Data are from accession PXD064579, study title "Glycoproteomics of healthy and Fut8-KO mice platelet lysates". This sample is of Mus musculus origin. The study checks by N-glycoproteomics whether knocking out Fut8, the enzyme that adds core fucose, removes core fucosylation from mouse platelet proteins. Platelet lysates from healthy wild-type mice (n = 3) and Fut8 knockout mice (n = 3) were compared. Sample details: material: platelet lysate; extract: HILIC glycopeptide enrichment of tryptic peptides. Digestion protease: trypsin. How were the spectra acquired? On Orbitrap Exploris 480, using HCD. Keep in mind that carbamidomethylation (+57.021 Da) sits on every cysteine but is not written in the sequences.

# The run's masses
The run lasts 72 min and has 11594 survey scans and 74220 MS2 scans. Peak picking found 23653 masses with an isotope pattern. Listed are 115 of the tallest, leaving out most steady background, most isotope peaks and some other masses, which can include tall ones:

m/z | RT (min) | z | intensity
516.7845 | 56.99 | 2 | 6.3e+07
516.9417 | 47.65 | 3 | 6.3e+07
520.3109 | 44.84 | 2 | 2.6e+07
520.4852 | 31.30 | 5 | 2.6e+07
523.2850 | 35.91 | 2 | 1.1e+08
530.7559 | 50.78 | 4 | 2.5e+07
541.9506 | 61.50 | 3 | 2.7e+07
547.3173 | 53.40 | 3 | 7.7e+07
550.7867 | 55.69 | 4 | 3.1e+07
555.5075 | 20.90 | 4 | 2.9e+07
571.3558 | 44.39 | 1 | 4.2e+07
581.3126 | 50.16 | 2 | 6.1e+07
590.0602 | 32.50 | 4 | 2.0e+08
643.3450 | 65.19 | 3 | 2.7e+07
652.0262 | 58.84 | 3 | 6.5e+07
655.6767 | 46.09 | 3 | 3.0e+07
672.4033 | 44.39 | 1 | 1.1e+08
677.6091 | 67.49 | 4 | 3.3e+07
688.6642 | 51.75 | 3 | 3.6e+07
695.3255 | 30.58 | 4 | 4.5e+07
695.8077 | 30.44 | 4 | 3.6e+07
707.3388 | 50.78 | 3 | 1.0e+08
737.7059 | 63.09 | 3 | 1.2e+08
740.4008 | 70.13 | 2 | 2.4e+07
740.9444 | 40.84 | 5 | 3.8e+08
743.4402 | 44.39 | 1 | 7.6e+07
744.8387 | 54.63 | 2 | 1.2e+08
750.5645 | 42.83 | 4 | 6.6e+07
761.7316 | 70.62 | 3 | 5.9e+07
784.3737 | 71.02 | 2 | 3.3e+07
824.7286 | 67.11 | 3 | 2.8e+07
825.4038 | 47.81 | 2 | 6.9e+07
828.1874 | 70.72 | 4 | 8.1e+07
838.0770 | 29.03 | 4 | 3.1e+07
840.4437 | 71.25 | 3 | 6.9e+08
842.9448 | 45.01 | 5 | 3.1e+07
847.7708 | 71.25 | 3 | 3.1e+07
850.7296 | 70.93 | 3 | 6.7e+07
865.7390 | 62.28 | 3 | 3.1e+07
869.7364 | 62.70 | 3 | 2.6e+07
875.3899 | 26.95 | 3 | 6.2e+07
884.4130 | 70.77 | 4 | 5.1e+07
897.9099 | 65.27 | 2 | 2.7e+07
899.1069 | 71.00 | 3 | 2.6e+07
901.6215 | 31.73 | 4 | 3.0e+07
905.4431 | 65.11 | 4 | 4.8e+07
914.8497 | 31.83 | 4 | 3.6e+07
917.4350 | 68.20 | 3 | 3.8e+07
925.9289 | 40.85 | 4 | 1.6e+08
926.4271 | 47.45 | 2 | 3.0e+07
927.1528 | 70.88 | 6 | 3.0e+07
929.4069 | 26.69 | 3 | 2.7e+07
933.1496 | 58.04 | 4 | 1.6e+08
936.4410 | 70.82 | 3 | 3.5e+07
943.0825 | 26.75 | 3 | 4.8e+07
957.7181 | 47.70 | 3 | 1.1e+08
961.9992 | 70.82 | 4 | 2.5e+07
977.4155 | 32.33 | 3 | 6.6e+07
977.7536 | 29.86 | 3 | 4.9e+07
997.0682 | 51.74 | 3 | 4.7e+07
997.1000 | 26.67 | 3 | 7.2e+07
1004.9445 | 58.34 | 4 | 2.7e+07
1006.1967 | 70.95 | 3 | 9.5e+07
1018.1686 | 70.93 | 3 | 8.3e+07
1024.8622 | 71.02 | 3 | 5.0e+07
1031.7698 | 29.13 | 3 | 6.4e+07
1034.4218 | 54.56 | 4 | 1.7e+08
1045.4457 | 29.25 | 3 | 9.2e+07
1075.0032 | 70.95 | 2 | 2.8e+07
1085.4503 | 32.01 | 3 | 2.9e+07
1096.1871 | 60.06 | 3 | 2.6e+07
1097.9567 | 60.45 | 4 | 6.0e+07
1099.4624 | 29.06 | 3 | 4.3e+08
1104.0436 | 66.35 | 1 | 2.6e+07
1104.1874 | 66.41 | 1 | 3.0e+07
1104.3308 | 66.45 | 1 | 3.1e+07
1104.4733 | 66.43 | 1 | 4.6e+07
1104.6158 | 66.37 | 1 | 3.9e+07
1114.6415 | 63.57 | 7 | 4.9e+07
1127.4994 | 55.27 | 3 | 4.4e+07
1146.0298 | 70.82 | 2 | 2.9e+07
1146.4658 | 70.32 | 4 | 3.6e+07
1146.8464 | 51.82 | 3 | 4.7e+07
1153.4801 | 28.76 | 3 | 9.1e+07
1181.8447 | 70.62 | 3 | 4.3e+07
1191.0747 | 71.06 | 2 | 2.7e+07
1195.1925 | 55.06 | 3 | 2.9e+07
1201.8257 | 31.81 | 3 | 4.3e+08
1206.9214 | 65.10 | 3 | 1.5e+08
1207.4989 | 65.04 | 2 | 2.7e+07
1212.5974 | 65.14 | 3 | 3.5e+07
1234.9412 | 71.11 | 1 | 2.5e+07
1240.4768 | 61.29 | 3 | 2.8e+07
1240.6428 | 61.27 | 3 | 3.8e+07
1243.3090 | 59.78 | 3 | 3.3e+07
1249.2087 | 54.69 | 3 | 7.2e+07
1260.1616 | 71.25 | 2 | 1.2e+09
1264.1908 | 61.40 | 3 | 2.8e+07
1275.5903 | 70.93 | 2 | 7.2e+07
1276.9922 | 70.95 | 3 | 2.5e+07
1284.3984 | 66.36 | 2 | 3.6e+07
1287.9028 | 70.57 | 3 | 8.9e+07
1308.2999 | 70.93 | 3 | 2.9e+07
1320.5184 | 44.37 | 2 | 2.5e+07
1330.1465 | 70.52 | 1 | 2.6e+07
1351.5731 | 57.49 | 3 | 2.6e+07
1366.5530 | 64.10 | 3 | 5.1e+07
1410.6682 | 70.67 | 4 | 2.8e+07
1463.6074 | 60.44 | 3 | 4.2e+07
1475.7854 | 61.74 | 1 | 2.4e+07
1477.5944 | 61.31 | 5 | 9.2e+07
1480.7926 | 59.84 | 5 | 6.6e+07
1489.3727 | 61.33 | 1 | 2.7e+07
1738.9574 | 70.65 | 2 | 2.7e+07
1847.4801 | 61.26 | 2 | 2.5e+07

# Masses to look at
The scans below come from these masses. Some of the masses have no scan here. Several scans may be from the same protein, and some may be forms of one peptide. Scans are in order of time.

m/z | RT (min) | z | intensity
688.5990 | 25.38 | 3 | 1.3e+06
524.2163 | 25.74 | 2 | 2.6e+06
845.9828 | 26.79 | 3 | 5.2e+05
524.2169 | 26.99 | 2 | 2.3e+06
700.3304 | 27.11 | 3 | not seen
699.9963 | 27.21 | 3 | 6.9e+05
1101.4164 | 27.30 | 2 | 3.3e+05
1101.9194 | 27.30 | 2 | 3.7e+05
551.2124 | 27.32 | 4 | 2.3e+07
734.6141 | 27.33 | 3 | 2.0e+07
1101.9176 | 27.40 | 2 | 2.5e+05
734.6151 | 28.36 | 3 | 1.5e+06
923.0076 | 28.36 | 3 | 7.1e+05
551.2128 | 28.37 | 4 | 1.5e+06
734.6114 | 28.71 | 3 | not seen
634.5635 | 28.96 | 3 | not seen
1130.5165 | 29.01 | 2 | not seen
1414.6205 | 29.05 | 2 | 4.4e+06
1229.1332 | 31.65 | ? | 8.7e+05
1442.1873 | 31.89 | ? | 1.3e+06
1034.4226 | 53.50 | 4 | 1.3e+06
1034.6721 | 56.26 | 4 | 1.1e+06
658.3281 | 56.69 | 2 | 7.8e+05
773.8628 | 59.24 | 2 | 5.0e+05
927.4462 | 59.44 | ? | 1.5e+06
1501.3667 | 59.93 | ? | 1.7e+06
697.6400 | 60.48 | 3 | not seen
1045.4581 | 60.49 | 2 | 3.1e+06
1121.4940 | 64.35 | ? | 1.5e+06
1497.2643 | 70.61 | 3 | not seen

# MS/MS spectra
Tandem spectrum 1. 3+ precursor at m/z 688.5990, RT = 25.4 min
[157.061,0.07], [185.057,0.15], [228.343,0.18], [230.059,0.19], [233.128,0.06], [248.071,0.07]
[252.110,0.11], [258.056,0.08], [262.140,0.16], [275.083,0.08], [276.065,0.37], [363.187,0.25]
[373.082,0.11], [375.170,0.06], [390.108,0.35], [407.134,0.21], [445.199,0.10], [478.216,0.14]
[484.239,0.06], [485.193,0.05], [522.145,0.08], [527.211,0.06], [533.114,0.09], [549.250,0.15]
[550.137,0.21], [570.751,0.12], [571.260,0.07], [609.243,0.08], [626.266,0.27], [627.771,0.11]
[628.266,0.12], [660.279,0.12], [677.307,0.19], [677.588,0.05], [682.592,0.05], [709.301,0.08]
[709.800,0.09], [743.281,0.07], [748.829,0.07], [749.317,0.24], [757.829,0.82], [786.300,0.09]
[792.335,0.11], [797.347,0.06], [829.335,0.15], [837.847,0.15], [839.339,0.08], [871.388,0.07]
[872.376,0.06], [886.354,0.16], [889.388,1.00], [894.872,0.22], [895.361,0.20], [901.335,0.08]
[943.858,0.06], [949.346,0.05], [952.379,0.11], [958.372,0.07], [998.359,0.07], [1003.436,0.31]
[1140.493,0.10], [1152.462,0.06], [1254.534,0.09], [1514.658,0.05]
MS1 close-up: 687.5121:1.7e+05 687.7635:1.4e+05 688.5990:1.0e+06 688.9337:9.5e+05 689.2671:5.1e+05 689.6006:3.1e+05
Peptide call: CDNCPYNHNPDQADTDK - almost certain, 99%
Ions assigned: {"262.14": "y2", "363.19": "y3", "478.22": "y4", "549.25": "y5", "677.31": "y6", "792.34": "y7", "889.39": "y8", "445.20": "y8++", "1003.44": "y9", "1140.49": "y10", "570.75": "y10++", "1254.53": "y11", "627.77": "y11++", "709.30": "y12++", "1514.66": "y13", "757.83": "y13++", "837.85": "y14++", "894.87": "y15++", "952.38": "y16++", "276.07": "b2", "390.11": "b3", "550.14": "b4", "660.28": "y6-NH3", "871.39": "y8-H2O", "872.38": "y8-NH3", "748.83": "y13-H2O++", "749.32": "y13-NH3++", "829.34": "y14-NH3++", "886.35": "y15-NH3++", "943.86": "y16-NH3++", "258.06": "b2-H2O", "373.08": "b3-NH3", "533.11": "b4-NH3", "248.07": "a2", "522.15": "a4", "682.59": "precursor-H2O+++", "252.11": "NH internal", "275.08": "NC internal", "375.17": "PYN internal", "527.21": "PDQAD internal", "626.27": "PYNHN internal", "709.80": "y12++ iso1"}

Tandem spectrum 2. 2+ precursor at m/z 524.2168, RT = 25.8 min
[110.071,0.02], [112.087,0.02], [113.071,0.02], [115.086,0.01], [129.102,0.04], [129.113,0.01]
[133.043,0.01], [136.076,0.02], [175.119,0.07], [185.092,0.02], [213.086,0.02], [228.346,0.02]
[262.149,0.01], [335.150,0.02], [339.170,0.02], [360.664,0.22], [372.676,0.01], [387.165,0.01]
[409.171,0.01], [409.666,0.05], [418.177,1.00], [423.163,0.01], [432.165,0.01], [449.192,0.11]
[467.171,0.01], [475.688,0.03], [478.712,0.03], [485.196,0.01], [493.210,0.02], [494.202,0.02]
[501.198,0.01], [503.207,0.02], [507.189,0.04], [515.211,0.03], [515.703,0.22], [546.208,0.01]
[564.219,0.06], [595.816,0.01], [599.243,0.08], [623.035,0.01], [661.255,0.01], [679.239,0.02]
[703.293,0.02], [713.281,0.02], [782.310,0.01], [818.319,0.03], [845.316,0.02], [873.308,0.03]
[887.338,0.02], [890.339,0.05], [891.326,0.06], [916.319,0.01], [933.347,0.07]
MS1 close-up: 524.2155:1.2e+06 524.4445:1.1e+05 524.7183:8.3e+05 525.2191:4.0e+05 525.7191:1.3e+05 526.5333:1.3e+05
Peptide call: PDDRDNCR - almost certain, 99%
Ions assigned: {"175.12": "y1", "335.15": "y2", "449.19": "y3", "564.22": "y4", "360.66": "y5++", "418.18": "y6++", "475.69": "y7++", "213.09": "b2", "599.24": "b5", "713.28": "b6", "873.31": "b7", "432.17": "y3-NH3", "546.21": "y4-H2O", "703.29": "y5-NH3", "818.32": "y6-NH3", "409.17": "y6-H2O++", "409.67": "y6-NH3++", "933.35": "y7-NH3", "467.17": "y7-NH3++", "185.09": "a2", "845.32": "a7", "515.21": "precursor-H2O++", "515.70": "precursor-NH3++", "387.17": "DDR internal", "112.09": "imm R-NH3", "129.11": "imm R", "133.04": "imm C(cam)"}

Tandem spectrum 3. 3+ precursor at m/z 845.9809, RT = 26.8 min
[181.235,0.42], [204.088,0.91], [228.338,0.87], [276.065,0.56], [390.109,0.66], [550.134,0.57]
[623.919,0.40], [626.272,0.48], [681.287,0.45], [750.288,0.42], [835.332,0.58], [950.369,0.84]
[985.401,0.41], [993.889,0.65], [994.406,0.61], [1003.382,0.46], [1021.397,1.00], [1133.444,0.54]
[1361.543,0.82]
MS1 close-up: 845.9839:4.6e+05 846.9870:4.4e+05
Compared with scan 1, the neutral mass is about 472.15 Da heavier. Shared peaks include that scan's b2, b3 and b4. Shifted by that mass, divided by the ion's charge: that scan's y3 to 835.33 (y8 here), y4 to 950.37 (y9 here), y5 to 1021.40 (y10 here), y8 to 1361.54 (y13 here), y8++ to 681.29 (y13++ here).
Peptide call: CDNCPYNHNPDQADTDKNGEGD - highly likely, 90%
Ions assigned: {"835.33": "y8", "950.37": "y9", "1021.40": "y10", "1361.54": "y13", "681.29": "y13++", "993.89": "y18++", "276.07": "b2", "390.11": "b3", "550.13": "b4", "1003.38": "y10-H2O", "985.40": "y18-NH3++"}

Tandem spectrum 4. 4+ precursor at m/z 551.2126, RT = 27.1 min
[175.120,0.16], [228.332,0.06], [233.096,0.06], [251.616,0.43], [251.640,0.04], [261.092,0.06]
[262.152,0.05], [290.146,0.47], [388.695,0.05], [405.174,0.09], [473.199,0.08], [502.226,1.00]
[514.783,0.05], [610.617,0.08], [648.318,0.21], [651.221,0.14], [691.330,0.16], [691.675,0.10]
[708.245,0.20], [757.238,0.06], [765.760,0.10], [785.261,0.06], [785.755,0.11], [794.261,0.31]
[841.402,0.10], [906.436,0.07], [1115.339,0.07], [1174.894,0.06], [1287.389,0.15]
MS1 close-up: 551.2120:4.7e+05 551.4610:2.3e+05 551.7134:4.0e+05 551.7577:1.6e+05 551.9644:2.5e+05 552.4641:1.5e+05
Peptide call: DGKGDACDHDDDNDGIPDDR - highly likely, 90%
Ions assigned: {"175.12": "y1", "290.15": "y2", "405.17": "y3", "502.23": "y4", "251.62": "y4++", "473.20": "b5", "651.22": "b12++", "708.25": "b13++", "765.76": "b14++", "794.26": "b15++", "757.24": "b14-NH3++", "785.26": "b15-H2O++", "785.76": "b15-NH3++"}

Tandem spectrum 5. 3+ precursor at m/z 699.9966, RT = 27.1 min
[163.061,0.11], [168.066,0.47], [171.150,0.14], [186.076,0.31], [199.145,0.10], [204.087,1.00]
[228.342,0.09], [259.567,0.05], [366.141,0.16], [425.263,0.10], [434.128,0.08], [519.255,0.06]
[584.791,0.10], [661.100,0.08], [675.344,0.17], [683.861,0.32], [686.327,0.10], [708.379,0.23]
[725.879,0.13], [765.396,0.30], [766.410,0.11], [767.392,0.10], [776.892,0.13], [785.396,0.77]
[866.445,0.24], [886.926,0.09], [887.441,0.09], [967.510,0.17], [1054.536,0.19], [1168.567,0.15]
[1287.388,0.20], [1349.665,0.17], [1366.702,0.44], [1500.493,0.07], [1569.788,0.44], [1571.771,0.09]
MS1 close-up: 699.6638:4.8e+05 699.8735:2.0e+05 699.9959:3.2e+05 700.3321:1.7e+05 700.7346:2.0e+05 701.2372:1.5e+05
Peptide call: VVN[+730.2644]STTGPGEHLR as its M+1 isotope - highly likely, 90%
Ions assigned: {"425.26": "y3", "708.38": "y6", "765.40": "y7", "866.45": "y8", "967.51": "y9", "1054.54": "y10", "1168.57": "y11", "584.79": "y11++", "199.15": "b2", "519.26": "y10-NH3++", "171.15": "a2", "168.07": "ox HexNAc-2H2O", "186.08": "ox HexNAc-H2O", "204.09": "ox HexNAc", "366.14": "ox HexHexNAc", "683.86": "Y0++", "785.40": "Y1++", "886.93": "Y2++", "1366.70": "Y0", "1569.79": "Y1"}

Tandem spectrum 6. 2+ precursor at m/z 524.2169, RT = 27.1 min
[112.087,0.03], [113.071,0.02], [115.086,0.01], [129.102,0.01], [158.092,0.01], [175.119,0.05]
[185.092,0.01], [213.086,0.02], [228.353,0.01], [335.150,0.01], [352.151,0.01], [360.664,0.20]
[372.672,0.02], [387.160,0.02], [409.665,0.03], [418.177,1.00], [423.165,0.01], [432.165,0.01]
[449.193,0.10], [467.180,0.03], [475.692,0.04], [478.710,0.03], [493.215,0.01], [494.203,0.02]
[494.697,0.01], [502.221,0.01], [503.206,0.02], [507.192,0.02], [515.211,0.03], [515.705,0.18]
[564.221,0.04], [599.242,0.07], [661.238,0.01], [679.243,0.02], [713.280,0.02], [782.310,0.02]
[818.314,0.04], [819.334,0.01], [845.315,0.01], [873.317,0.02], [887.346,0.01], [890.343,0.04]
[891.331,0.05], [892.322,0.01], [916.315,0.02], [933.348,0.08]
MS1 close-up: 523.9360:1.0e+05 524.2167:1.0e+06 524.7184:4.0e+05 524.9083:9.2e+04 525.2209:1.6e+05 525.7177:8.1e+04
Same precursor as scan 2. Shared peaks include scan 2's b7, y1, y2, y3, y4, y5++, y6++ and y7++.
Peptide call: PDDRDNCR - almost certain, 99%
Ions assigned: {"175.12": "y1", "335.15": "y2", "449.19": "y3", "564.22": "y4", "360.66": "y5++", "418.18": "y6++", "475.69": "y7++", "213.09": "b2", "599.24": "b5", "713.28": "b6", "873.32": "b7", "158.09": "y1-NH3", "432.17": "y3-NH3", "352.15": "y5-NH3++", "818.31": "y6-NH3", "409.67": "y6-NH3++", "933.35": "y7-NH3", "185.09": "a2", "845.32": "a7", "515.21": "precursor-H2O++", "515.71": "precursor-NH3++", "387.16": "DDR internal", "112.09": "imm R-NH3"}

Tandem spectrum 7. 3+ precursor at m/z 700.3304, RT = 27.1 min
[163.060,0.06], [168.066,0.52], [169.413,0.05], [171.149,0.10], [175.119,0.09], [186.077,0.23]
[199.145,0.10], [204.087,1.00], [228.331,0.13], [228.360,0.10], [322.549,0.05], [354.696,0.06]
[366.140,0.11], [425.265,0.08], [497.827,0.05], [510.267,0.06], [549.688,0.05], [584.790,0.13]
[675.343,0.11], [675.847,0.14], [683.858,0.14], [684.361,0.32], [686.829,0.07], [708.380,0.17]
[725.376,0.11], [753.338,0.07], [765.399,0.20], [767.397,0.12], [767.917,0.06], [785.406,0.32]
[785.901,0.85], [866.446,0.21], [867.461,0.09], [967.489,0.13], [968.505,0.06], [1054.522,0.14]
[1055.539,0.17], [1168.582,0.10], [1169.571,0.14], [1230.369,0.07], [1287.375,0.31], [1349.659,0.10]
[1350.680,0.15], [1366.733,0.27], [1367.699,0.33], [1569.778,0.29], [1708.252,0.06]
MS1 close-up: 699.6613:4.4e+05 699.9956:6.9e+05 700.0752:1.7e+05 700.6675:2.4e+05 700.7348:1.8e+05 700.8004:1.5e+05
Peptide call: VVN[+730.2644]STTGPGEHLR as its M+2 isotope - highly likely, 90%
Ions assigned: {"175.12": "y1", "425.27": "y3", "708.38": "y6", "354.70": "y6++", "765.40": "y7", "866.45": "y8", "967.49": "y9", "1054.52": "y10", "1168.58": "y11", "584.79": "y11++", "199.15": "b2", "171.15": "a2", "168.07": "ox HexNAc-2H2O", "186.08": "ox HexNAc-H2O", "204.09": "ox HexNAc", "366.14": "ox HexHexNAc", "683.86": "Y0++", "785.41": "Y1++", "1366.73": "Y0", "1569.78": "Y1", "684.36": "Y0++ iso1", "785.90": "Y1++ iso1"}

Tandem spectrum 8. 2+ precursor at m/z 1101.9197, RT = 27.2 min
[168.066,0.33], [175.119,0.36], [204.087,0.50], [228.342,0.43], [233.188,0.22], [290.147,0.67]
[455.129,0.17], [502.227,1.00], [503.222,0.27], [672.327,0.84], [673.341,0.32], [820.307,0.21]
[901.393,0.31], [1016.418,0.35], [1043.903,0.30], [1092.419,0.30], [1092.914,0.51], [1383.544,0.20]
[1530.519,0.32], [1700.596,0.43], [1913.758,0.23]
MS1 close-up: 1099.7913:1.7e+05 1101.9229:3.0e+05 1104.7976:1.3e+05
Peptide call: DGKGDACDHDDDNDGIPDDR as its M+1 isotope - highly likely, 90%
Ions assigned: {"175.12": "y1", "290.15": "y2", "502.23": "y4", "672.33": "y6", "901.39": "y8", "1016.42": "y9", "1383.54": "y12", "1043.90": "y19++", "1530.52": "b14", "1700.60": "b16", "1092.42": "precursor-H2O++", "1092.91": "precursor-NH3++"}

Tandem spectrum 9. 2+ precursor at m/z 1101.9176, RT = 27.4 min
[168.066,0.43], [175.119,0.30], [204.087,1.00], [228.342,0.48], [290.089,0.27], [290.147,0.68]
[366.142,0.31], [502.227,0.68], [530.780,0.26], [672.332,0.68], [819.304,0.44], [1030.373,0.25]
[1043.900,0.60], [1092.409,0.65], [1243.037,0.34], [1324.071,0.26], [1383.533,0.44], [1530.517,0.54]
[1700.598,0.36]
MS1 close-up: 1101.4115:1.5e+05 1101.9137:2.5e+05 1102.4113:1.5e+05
Peptide call: DGKGDACDHDDDNDGIPDDR as its M+1 isotope - highly likely, 90%
Ions assigned: {"175.12": "y1", "290.15": "y2", "502.23": "y4", "672.33": "y6", "1383.53": "y12", "1043.90": "y19++", "819.30": "b8", "1530.52": "b14", "1700.60": "b16", "1092.41": "precursor-H2O++"}

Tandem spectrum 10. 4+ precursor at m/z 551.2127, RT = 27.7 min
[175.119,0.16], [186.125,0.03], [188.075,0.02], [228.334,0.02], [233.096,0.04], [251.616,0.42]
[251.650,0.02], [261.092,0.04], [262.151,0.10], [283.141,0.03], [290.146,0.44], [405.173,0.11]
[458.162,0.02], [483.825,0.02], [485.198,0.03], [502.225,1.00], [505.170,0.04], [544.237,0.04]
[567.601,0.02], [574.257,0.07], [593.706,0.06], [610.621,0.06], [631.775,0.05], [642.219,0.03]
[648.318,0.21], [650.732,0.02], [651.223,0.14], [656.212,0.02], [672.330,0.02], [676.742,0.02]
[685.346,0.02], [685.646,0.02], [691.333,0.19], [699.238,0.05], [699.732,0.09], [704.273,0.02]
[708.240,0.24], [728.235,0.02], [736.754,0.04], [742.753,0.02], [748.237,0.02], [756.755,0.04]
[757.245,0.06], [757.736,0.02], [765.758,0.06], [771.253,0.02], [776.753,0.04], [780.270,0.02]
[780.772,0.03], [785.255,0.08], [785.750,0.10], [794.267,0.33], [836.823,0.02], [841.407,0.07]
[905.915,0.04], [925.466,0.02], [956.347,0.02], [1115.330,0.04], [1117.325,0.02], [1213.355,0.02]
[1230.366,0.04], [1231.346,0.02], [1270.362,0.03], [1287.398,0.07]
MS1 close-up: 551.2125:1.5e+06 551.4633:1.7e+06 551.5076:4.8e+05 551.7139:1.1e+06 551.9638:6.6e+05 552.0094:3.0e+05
The same precursor as scan 4. Shared peaks include that scan's b13++, b14++, b15++, y1, y2, y3, y4 and y4++.
Peptide call: DGKGDACDHDDDNDGIPDDR - almost certain, 99%
Ions assigned: {"175.12": "y1", "290.15": "y2", "405.17": "y3", "502.23": "y4", "251.62": "y4++", "672.33": "y6", "544.24": "b6", "704.27": "b7", "956.35": "b9", "593.71": "b11++", "651.22": "b12++", "708.24": "b13++", "765.76": "b14++", "794.27": "b15++", "485.20": "y4-NH3", "283.14": "b3-H2O", "642.22": "b12-H2O++", "699.24": "b13-H2O++", "699.73": "b13-NH3++", "756.76": "b14-H2O++", "757.25": "b14-NH3++", "785.26": "b15-H2O++", "785.75": "b15-NH3++", "186.13": "GK internal"}

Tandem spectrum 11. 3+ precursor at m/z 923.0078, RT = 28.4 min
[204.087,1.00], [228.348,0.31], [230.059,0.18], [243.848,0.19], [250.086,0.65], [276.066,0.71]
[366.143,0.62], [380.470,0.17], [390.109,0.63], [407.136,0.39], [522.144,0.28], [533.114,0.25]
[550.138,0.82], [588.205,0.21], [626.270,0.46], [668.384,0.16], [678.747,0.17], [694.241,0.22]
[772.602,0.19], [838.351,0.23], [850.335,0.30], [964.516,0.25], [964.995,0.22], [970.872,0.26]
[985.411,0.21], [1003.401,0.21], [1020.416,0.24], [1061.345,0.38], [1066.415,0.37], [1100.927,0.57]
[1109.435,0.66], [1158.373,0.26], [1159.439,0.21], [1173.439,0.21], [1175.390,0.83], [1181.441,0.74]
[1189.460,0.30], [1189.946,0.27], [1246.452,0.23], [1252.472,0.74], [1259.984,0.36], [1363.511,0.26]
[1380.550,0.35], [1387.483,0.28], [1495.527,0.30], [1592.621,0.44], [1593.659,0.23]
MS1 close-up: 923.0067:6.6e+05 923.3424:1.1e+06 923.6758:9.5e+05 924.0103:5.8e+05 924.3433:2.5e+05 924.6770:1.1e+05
Against scan 3, the neutral mass is about 231.08 Da heavier. Recurring here: scan 3's b2, b3 and b4. Shifted by that mass, divided by the ion's charge: that scan's y8 to 1066.42 (y10 here), y9 to 1181.44 (y11 here), y10 to 1252.47 (y12 here), y13 to 1592.62 (y15 here), y18++ to 1109.44 (y20++ here).
Peptide call: CDNCPYNHNPDQADTDKNGEGDAC - almost certain, 99%
Ions assigned: {"250.09": "y2", "850.34": "y8", "1066.42": "y10", "1181.44": "y11", "1252.47": "y12", "1380.55": "y13", "1592.62": "y15", "1109.44": "y20++", "1189.46": "y21++", "276.07": "b2", "390.11": "b3", "550.14": "b4", "1061.35": "b8", "1175.39": "b9", "588.21": "b9++", "1387.48": "b11", "694.24": "b11++", "1173.44": "b20++", "1363.51": "y13-NH3", "970.87": "y18-NH3++", "1100.93": "y20-NH3++", "533.11": "b4-NH3", "1158.37": "b9-NH3", "522.14": "a4", "626.27": "PYNHN internal"}

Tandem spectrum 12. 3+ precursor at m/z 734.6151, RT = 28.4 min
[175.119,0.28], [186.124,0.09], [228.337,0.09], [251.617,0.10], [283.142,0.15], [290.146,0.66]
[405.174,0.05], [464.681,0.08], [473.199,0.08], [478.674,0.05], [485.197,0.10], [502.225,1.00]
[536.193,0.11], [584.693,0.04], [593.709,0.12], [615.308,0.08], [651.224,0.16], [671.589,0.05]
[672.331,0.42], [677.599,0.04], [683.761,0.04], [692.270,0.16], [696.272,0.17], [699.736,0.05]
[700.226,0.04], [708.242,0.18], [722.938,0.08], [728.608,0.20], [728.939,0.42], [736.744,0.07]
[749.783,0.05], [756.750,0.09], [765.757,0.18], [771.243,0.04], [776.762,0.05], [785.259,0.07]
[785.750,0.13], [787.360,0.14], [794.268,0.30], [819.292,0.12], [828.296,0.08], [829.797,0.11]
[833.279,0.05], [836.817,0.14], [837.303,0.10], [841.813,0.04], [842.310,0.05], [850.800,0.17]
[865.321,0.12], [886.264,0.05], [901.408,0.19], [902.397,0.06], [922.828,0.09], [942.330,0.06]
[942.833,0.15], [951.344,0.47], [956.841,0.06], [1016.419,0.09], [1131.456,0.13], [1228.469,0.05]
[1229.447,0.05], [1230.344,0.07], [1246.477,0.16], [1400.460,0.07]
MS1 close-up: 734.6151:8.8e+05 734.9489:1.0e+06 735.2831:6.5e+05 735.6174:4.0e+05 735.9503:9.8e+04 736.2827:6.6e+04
Same neutral mass as scan 10, in a different charge state. Recurring here: scan 10's b14++, b15++, y1, y2, y3, y4, y4++ and y6.
Peptide call: DGKGDACDHDDDNDGIPDDR - almost certain, 99%
Ions assigned: {"175.12": "y1", "290.15": "y2", "405.17": "y3", "502.23": "y4", "251.62": "y4++", "615.31": "y5", "672.33": "y6", "787.36": "y7", "901.41": "y8", "1016.42": "y9", "1131.46": "y10", "1246.48": "y11", "692.27": "y12++", "749.78": "y13++", "829.80": "y14++", "865.32": "y15++", "922.83": "y16++", "951.34": "y17++", "696.27": "y19+++", "473.20": "b5", "819.29": "b8", "478.67": "b9++", "536.19": "b10++", "593.71": "b11++", "651.22": "b12++", "708.24": "b13++", "765.76": "b14++", "794.27": "b15++", "850.80": "b16++", "956.84": "b18++", "485.20": "y4-NH3", "1228.47": "y11-H2O", "1229.45": "y11-NH3", "683.76": "y12-NH3++", "942.33": "y17-H2O++", "942.83": "y17-NH3++", "283.14": "b3-H2O", "584.69": "b11-H2O++", "699.74": "b13-NH3++", "756.75": "b14-H2O++", "785.26": "b15-H2O++", "785.75": "b15-NH3++", "841.81": "b16-H2O++", "842.31": "b16-NH3++", "728.61": "precursor-H2O+++", "728.94": "precursor-NH3+++", "186.12": "GK internal"}

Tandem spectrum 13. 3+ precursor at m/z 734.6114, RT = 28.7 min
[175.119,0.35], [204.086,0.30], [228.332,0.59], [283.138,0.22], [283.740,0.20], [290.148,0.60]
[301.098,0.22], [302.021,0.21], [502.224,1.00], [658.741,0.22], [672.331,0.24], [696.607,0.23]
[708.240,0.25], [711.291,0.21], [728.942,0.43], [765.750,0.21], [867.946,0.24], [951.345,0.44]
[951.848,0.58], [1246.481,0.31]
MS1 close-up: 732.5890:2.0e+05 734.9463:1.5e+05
Same neutral mass as scan 4, at another charge, but 2 min later. Recurring here: scan 4's b13++, b14++, y1, y2 and y4.
Peptide call: DGKGDACDHDDDNDGIPDDR - highly likely, 90%
Ions assigned: {"175.12": "y1", "290.15": "y2", "502.22": "y4", "672.33": "y6", "1246.48": "y11", "951.35": "y17++", "708.24": "b13++", "765.75": "b14++", "283.14": "b3-H2O", "728.94": "precursor-NH3+++", "951.85": "y17++ iso1"}

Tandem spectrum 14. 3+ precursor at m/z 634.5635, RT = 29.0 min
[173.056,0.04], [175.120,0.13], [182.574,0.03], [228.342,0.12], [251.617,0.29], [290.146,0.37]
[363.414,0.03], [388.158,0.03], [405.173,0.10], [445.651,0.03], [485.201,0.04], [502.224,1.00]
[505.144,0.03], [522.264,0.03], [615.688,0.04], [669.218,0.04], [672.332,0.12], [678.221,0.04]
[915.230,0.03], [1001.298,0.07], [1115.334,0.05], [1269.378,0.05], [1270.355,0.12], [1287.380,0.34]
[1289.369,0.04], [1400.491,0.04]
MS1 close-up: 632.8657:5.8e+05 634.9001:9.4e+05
Compared with scan 13, this peptide measures about 300.14 Da lighter. Recurring here: that scan's y1, y2, y4 and y6. Moved by the same mass, divided by the ion's charge: scan 13's b14++ to 615.69 (b11++ here).
Peptide call: GDACDHDDDNDGIPDDR - almost certain, 99%
Ions assigned: {"175.12": "y1", "290.15": "y2", "405.17": "y3", "502.22": "y4", "251.62": "y4++", "672.33": "y6", "173.06": "b2", "1001.30": "b9", "1115.33": "b10", "615.69": "b11++", "1287.38": "b12", "485.20": "y4-NH3", "1269.38": "b12-H2O", "1270.36": "b12-NH3"}

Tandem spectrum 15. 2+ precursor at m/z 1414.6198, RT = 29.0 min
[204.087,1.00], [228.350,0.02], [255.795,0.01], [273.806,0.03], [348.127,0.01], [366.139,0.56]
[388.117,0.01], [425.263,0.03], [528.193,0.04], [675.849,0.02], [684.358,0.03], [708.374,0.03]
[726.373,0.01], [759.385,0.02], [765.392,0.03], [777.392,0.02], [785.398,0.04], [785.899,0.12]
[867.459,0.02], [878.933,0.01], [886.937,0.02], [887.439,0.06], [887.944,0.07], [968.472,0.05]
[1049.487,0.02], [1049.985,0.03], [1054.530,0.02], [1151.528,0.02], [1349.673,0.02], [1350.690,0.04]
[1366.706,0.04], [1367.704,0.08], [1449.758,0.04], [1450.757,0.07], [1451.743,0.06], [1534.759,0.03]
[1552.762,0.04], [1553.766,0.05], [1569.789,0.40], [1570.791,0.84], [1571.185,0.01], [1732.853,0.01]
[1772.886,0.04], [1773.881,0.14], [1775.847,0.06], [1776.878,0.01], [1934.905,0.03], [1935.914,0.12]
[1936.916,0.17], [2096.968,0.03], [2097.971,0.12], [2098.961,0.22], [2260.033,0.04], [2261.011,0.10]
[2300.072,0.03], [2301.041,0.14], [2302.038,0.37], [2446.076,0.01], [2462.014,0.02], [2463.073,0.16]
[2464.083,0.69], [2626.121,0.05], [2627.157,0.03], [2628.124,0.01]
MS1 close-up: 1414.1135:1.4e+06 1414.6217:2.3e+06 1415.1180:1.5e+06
Peptide call: VVN[+1460.5288]STTGPGEHLR as its M+1 isotope - highly likely, 90%
Ions assigned: {"425.26": "y3", "708.37": "y6", "765.39": "y7", "1054.53": "y10", "1151.53": "y11-NH3", "204.09": "ox HexNAc", "366.14": "ox HexHexNAc", "528.19": "ox Hex2HexNAc", "785.40": "Y1++", "886.94": "Y2++", "1366.71": "Y0", "1569.79": "Y1", "1772.89": "Y2", "1934.91": "Y3", "2096.97": "Y4", "785.90": "Y1++ iso1", "887.44": "Y2++ iso1", "887.94": "Y2++ iso2", "1367.70": "Y0 iso1", "1570.79": "Y1 iso1", "1773.88": "Y2 iso1", "1935.91": "Y3 iso1", "1936.92": "Y3 iso2", "2097.97": "Y4 iso1", "2098.96": "Y4 iso2"}

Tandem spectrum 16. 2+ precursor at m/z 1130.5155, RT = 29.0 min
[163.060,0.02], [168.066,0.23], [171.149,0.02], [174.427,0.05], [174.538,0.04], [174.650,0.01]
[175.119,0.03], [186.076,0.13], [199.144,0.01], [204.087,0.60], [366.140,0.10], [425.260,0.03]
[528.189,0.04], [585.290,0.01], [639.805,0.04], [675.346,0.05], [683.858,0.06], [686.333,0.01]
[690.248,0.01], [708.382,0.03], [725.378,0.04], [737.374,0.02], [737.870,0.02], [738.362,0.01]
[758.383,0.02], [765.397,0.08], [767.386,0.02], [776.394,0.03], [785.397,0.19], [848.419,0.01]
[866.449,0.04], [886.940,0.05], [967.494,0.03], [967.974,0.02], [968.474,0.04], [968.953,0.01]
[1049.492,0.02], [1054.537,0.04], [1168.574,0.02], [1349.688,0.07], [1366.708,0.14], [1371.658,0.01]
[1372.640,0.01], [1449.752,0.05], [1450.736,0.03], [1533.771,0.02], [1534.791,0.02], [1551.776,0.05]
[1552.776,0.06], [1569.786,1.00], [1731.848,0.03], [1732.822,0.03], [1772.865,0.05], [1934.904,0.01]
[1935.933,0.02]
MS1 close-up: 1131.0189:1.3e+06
Peptide call: VVN[+892.3172]STTGPGEHLR as its M+1 isotope - highly likely, 90%
Ions assigned: {"175.12": "y1", "425.26": "y3", "708.38": "y6", "765.40": "y7", "866.45": "y8", "967.49": "y9", "1054.54": "y10", "1168.57": "y11", "199.14": "b2", "585.29": "b6-NH3", "171.15": "a2", "168.07": "ox HexNAc-2H2O", "186.08": "ox HexNAc-H2O", "204.09": "ox HexNAc", "366.14": "ox HexHexNAc", "528.19": "ox Hex2HexNAc", "683.86": "Y0++", "785.40": "Y1++", "886.94": "Y2++", "967.97": "Y3++", "1366.71": "Y0", "1569.79": "Y1", "1772.87": "Y2", "1934.90": "Y3", "968.47": "Y3++ iso1"}

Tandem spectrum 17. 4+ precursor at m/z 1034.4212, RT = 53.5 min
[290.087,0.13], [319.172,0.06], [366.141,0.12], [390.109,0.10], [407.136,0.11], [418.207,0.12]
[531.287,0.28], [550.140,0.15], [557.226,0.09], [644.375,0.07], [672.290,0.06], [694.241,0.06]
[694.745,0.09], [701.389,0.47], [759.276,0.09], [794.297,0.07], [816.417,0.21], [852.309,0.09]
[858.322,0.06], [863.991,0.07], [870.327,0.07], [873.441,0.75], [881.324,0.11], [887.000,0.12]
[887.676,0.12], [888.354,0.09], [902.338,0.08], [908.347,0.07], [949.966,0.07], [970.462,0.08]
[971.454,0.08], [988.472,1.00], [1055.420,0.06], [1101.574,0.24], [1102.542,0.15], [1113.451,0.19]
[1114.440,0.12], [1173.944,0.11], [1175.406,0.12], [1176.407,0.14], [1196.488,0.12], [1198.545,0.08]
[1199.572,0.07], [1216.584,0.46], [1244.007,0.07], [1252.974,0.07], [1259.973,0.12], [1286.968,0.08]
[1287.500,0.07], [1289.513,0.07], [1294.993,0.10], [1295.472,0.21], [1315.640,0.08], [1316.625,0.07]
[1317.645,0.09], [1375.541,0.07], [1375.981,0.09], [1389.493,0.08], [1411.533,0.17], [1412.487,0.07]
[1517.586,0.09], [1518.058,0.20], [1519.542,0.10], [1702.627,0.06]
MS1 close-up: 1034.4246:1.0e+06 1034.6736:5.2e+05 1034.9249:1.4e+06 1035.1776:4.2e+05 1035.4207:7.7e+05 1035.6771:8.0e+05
Relative to scan 11, this peptide measures about 1367.65 Da heavier. Shared peaks include scan 11's b3, b4, b9 and b11++.
Peptide call: CDNCPYNHNPDQADTDKNGEGDACAVDIDGDGILNER - highly likely, 90%
Ions assigned: {"418.21": "y3", "531.29": "y4", "644.38": "y5", "701.39": "y6", "816.42": "y7", "873.44": "y8", "988.47": "y9", "1101.57": "y10", "1216.58": "y11", "1315.64": "y12", "390.11": "b3", "550.14": "b4", "1175.41": "b9", "694.24": "b11++", "1294.99": "b23++", "1517.59": "b27++", "970.46": "y9-H2O", "971.45": "y9-NH3", "1199.57": "y11-NH3", "694.75": "b11++ iso1", "1176.41": "b9 iso1"}

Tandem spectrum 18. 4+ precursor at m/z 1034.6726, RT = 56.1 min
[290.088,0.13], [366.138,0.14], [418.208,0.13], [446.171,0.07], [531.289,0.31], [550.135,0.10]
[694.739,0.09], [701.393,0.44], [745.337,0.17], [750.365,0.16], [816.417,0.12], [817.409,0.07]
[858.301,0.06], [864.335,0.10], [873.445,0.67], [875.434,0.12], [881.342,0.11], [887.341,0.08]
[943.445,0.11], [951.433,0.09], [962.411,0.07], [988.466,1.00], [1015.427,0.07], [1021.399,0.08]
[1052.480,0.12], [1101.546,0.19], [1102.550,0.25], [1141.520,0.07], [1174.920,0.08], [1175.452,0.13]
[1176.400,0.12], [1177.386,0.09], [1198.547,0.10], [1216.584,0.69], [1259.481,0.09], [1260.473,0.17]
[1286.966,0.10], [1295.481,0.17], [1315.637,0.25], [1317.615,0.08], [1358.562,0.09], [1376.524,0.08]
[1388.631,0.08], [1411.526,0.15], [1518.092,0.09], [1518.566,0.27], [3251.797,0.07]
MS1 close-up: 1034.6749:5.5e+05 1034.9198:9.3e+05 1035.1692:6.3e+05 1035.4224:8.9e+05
Peptide call: CDNCPYNHN[+0.9840]PDQADTDKNGEGDACAVDIDGDGILNER - less likely, 35%; CDNCPYN[+0.9840]HNPDQADTDKNGEGDACAVDIDGDGILNER - less likely, 30%; CDNCPYNHNPDQADTDKN[+0.9840]GEGDACAVDIDGDGILNER - less likely, 10%
The fragments leave the site open.
Ions assigned (best match): {"418.21": "y3", "531.29": "y4", "701.39": "y6", "816.42": "y7", "873.45": "y8", "988.47": "y9", "1101.55": "y10", "1216.58": "y11", "1315.64": "y12", "550.14": "b4", "1176.40": "b9", "694.74": "b11++", "1295.48": "b23++", "1198.55": "y11-H2O", "1286.97": "b23-NH3++", "446.17": "CAVD internal", "1102.55": "y10 iso1"}

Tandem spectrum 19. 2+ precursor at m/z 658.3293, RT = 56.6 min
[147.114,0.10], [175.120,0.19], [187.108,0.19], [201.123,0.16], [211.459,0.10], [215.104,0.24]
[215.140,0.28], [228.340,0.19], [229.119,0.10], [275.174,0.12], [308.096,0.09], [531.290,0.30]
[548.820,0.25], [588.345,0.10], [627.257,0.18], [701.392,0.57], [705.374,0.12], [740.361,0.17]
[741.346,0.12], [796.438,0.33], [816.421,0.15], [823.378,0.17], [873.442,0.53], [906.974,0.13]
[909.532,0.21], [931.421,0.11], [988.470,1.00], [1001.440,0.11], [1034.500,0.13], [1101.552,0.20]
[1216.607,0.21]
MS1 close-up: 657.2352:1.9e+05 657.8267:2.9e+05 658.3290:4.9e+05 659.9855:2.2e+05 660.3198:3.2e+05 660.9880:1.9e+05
Against scan 17, this peptide measures about 2819.01 Da lighter. Recurring here: scan 17's y4, y6, y7, y8, y9 and y10.
Peptide call: VDIDGDGILNER - almost certain, 99%
Ions assigned: {"175.12": "y1", "531.29": "y4", "701.39": "y6", "816.42": "y7", "873.44": "y8", "988.47": "y9", "1101.55": "y10", "215.10": "b2", "187.11": "a2", "201.12": "DI-CO internal", "229.12": "DI internal"}

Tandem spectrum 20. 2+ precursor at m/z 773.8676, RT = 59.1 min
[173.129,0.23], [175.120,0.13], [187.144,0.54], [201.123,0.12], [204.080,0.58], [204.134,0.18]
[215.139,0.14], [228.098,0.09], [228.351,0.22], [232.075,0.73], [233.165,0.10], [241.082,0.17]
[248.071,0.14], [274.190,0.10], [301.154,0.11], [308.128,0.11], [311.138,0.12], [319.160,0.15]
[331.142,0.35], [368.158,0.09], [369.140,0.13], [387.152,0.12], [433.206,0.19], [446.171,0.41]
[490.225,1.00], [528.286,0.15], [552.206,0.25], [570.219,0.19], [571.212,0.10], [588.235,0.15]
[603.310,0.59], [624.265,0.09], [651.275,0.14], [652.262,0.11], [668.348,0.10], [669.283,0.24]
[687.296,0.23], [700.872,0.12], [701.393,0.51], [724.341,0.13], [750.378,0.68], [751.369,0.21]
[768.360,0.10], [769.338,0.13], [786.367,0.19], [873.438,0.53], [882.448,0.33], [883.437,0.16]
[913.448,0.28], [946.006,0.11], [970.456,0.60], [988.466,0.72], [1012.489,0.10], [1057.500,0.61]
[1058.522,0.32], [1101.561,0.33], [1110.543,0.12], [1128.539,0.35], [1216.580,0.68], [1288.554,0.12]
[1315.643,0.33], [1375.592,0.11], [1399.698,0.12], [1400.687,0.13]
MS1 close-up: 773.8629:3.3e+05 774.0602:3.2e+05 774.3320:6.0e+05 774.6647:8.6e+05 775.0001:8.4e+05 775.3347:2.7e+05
Relative to scan 19, this peptide measures about 231.08 Da heavier. Recurring here: that scan's y1, y6, y8, y9 and y10. Shifted by that mass: scan 19's b2 to 446.17 (b4 here).
Peptide call: CAVDIDGDGILNER - highly likely, 90%
Ions assigned: {"175.12": "y1", "701.39": "y6", "873.44": "y8", "988.47": "y9", "1101.56": "y10", "1216.58": "y11", "1315.64": "y12", "232.08": "b2", "331.14": "b3", "446.17": "b4", "970.46": "y9-H2O", "204.08": "a2"}

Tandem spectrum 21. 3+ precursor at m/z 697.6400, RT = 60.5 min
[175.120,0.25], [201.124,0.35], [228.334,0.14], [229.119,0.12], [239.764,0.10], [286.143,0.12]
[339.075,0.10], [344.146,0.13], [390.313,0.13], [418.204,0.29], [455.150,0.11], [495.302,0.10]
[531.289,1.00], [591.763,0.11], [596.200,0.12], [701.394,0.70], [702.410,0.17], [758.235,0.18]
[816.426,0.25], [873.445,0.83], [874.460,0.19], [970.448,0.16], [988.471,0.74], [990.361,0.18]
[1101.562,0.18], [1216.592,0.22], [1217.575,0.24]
Peptide call: NGEGDACAVDIDGDGILNER as its M+1 isotope - more likely than not, 75%; N[+0.9840]GEGDACAVDIDGDGILNER - less likely, 15%
Either deamidation, or the instrument picked a heavier isotope.
Ions assigned (best match): {"175.12": "y1", "418.20": "y3", "531.29": "y4", "701.39": "y6", "816.43": "y7", "873.45": "y8", "988.47": "y9", "1101.56": "y10", "1216.59": "y11", "970.45": "y9-H2O", "455.15": "b5-H2O", "758.24": "b8-NH3", "201.12": "DI-CO internal", "229.12": "DI internal", "286.14": "AVD internal", "344.15": "DID internal"}

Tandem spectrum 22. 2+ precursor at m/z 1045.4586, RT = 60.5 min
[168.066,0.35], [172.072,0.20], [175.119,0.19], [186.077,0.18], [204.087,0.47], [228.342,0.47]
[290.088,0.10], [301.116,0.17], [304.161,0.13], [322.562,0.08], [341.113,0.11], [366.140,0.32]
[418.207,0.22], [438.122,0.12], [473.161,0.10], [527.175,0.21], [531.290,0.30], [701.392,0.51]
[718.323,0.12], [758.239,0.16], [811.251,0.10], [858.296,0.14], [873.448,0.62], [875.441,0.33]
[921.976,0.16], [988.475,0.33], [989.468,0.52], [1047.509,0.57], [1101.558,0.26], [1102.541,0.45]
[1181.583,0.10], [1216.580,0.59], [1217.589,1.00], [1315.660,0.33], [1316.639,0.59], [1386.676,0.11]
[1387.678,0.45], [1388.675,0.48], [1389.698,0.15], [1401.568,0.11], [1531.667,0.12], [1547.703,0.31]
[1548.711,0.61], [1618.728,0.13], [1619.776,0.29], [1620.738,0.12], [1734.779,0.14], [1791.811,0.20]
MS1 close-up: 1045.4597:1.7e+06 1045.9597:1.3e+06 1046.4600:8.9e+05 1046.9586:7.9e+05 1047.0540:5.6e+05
Compared with scan 20, this peptide measures about 543.18 Da heavier. Shared peaks include scan 20's y1, y6, y8, y9, y10, y11 and y12.
Peptide call: NGEGDACAVDIDGDGILNER - almost certain, 99%
Ions assigned: {"175.12": "y1", "304.16": "y2", "418.21": "y3", "531.29": "y4", "701.39": "y6", "873.45": "y8", "988.48": "y9", "1101.56": "y10", "1216.58": "y11", "1315.66": "y12", "1386.68": "y13", "172.07": "b2", "301.12": "b3", "473.16": "b5", "341.11": "b4-NH3", "527.18": "b6-NH3", "758.24": "b8-NH3"}

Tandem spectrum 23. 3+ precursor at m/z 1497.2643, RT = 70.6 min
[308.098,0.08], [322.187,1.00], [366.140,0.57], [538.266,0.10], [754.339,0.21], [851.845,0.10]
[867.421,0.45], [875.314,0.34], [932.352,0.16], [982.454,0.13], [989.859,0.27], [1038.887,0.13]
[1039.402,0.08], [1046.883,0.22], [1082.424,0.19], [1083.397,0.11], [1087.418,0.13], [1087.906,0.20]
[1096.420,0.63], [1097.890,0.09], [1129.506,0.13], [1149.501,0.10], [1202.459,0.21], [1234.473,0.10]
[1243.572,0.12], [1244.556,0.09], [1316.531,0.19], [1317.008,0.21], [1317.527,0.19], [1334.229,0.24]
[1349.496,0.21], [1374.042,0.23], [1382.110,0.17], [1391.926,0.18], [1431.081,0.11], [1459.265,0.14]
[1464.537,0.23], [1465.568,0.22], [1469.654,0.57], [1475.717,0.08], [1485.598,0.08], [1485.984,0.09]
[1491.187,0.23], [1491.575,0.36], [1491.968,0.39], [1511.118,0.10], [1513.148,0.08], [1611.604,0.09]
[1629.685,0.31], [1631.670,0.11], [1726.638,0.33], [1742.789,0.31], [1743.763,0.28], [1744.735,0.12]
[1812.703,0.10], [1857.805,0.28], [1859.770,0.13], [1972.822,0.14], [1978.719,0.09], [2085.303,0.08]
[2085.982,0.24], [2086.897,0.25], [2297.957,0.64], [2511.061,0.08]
Peptide call: DSDGDGRGDACKDDFDHDNVPDIDDICPENFDISETDFR as its M+1 isotope - almost certain, 99%
Ions assigned: {"322.19": "y2", "538.27": "y4", "754.34": "y6", "867.42": "y7", "982.45": "y8", "1129.51": "y9", "1243.57": "y10", "1469.65": "y12", "1629.69": "y13", "1742.79": "y14", "1857.81": "y15", "1972.82": "y16", "2297.96": "y19", "1149.50": "y19++", "2511.06": "y21", "1382.11": "y23++", "1513.15": "y25++", "875.31": "b9", "1234.47": "b12", "1349.50": "b13", "1464.54": "b14", "1611.60": "b15", "1726.64": "b16", "932.35": "b17++", "1978.72": "b18", "989.86": "b18++", "1046.88": "b19++", "1096.42": "b20++", "1202.46": "b22++", "1316.53": "b24++", "1374.04": "b25++", "1431.08": "y24-NH3++", "1087.42": "b20-H2O++", "1087.91": "b20-NH3++"}

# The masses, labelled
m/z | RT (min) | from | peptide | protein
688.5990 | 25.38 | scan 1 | CDNCPYNHNPDQADTDK | Thbs1
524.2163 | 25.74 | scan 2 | PDDRDNCR | Thbs1 (or a close relative)
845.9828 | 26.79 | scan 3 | CDNCPYNHNPDQADTDKNGEGD | Thbs1
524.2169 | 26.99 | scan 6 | PDDRDNCR | Thbs1 (or a close relative)
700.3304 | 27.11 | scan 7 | VVN[+730.2644]STTGPGEHLR as its M+2 isotope | Thbs1
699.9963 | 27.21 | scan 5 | VVN[+730.2644]STTGPGEHLR as its M+1 isotope | Thbs1
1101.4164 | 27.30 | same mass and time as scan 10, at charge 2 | DGKGDACDHDDDNDGIPDDR | Thbs1
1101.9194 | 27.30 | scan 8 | DGKGDACDHDDDNDGIPDDR as its M+1 isotope | Thbs1
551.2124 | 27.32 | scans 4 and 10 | DGKGDACDHDDDNDGIPDDR | Thbs1
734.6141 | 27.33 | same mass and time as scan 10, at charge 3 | DGKGDACDHDDDNDGIPDDR | Thbs1
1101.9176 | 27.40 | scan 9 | DGKGDACDHDDDNDGIPDDR as its M+1 isotope | Thbs1
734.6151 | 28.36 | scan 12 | DGKGDACDHDDDNDGIPDDR | Thbs1
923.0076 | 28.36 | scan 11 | CDNCPYNHNPDQADTDKNGEGDAC | Thbs1
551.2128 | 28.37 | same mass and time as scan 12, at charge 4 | DGKGDACDHDDDNDGIPDDR | Thbs1
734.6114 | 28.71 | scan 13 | DGKGDACDHDDDNDGIPDDR | Thbs1
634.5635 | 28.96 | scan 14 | GDACDHDDDNDGIPDDR | Thbs1
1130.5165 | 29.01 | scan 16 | VVN[+892.3172]STTGPGEHLR as its M+1 isotope | Thbs1
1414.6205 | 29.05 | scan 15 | VVN[+1460.5288]STTGPGEHLR as its M+1 isotope | Thbs1
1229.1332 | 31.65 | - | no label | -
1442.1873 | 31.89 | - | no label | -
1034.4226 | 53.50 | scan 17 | CDNCPYNHNPDQADTDKNGEGDACAVDIDGDGILNER | Thbs1
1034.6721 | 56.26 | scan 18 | CDNCPYNHN[+0.9840]PDQADTDKNGEGDACAVDIDGDGILNER (only a guess) | Thbs1, if the peptide is right
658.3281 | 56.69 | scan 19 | VDIDGDGILNER | Thbs1
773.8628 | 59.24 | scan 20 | CAVDIDGDGILNER | Thbs1
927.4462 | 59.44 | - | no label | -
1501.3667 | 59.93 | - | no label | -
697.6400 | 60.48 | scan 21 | NGEGDACAVDIDGDGILNER as its M+1 isotope (uncertain) | Thbs1
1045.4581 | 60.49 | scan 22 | NGEGDACAVDIDGDGILNER | Thbs1
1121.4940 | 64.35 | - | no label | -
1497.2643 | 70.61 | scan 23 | DSDGDGRGDACKDDFDHDNVPDIDDICPENFDISETDFR as its M+1 isotope | Thbs1

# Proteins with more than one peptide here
- Scans 1, 2, 3, 4, 5, 6, 7, 8, 9, 10, 11, 12, 13, 14, 15, 16, 17, 19, 20, 21, 22 and 23: 12 peptides of Thrombospondin-1 (Thbs1, P35441). These scans cover residues 774-810, 888-911, 920-958 and 1065-1077 of its 1170 residues. 1 of the peptides could also come from a close relative. Scan 18 may belong here too.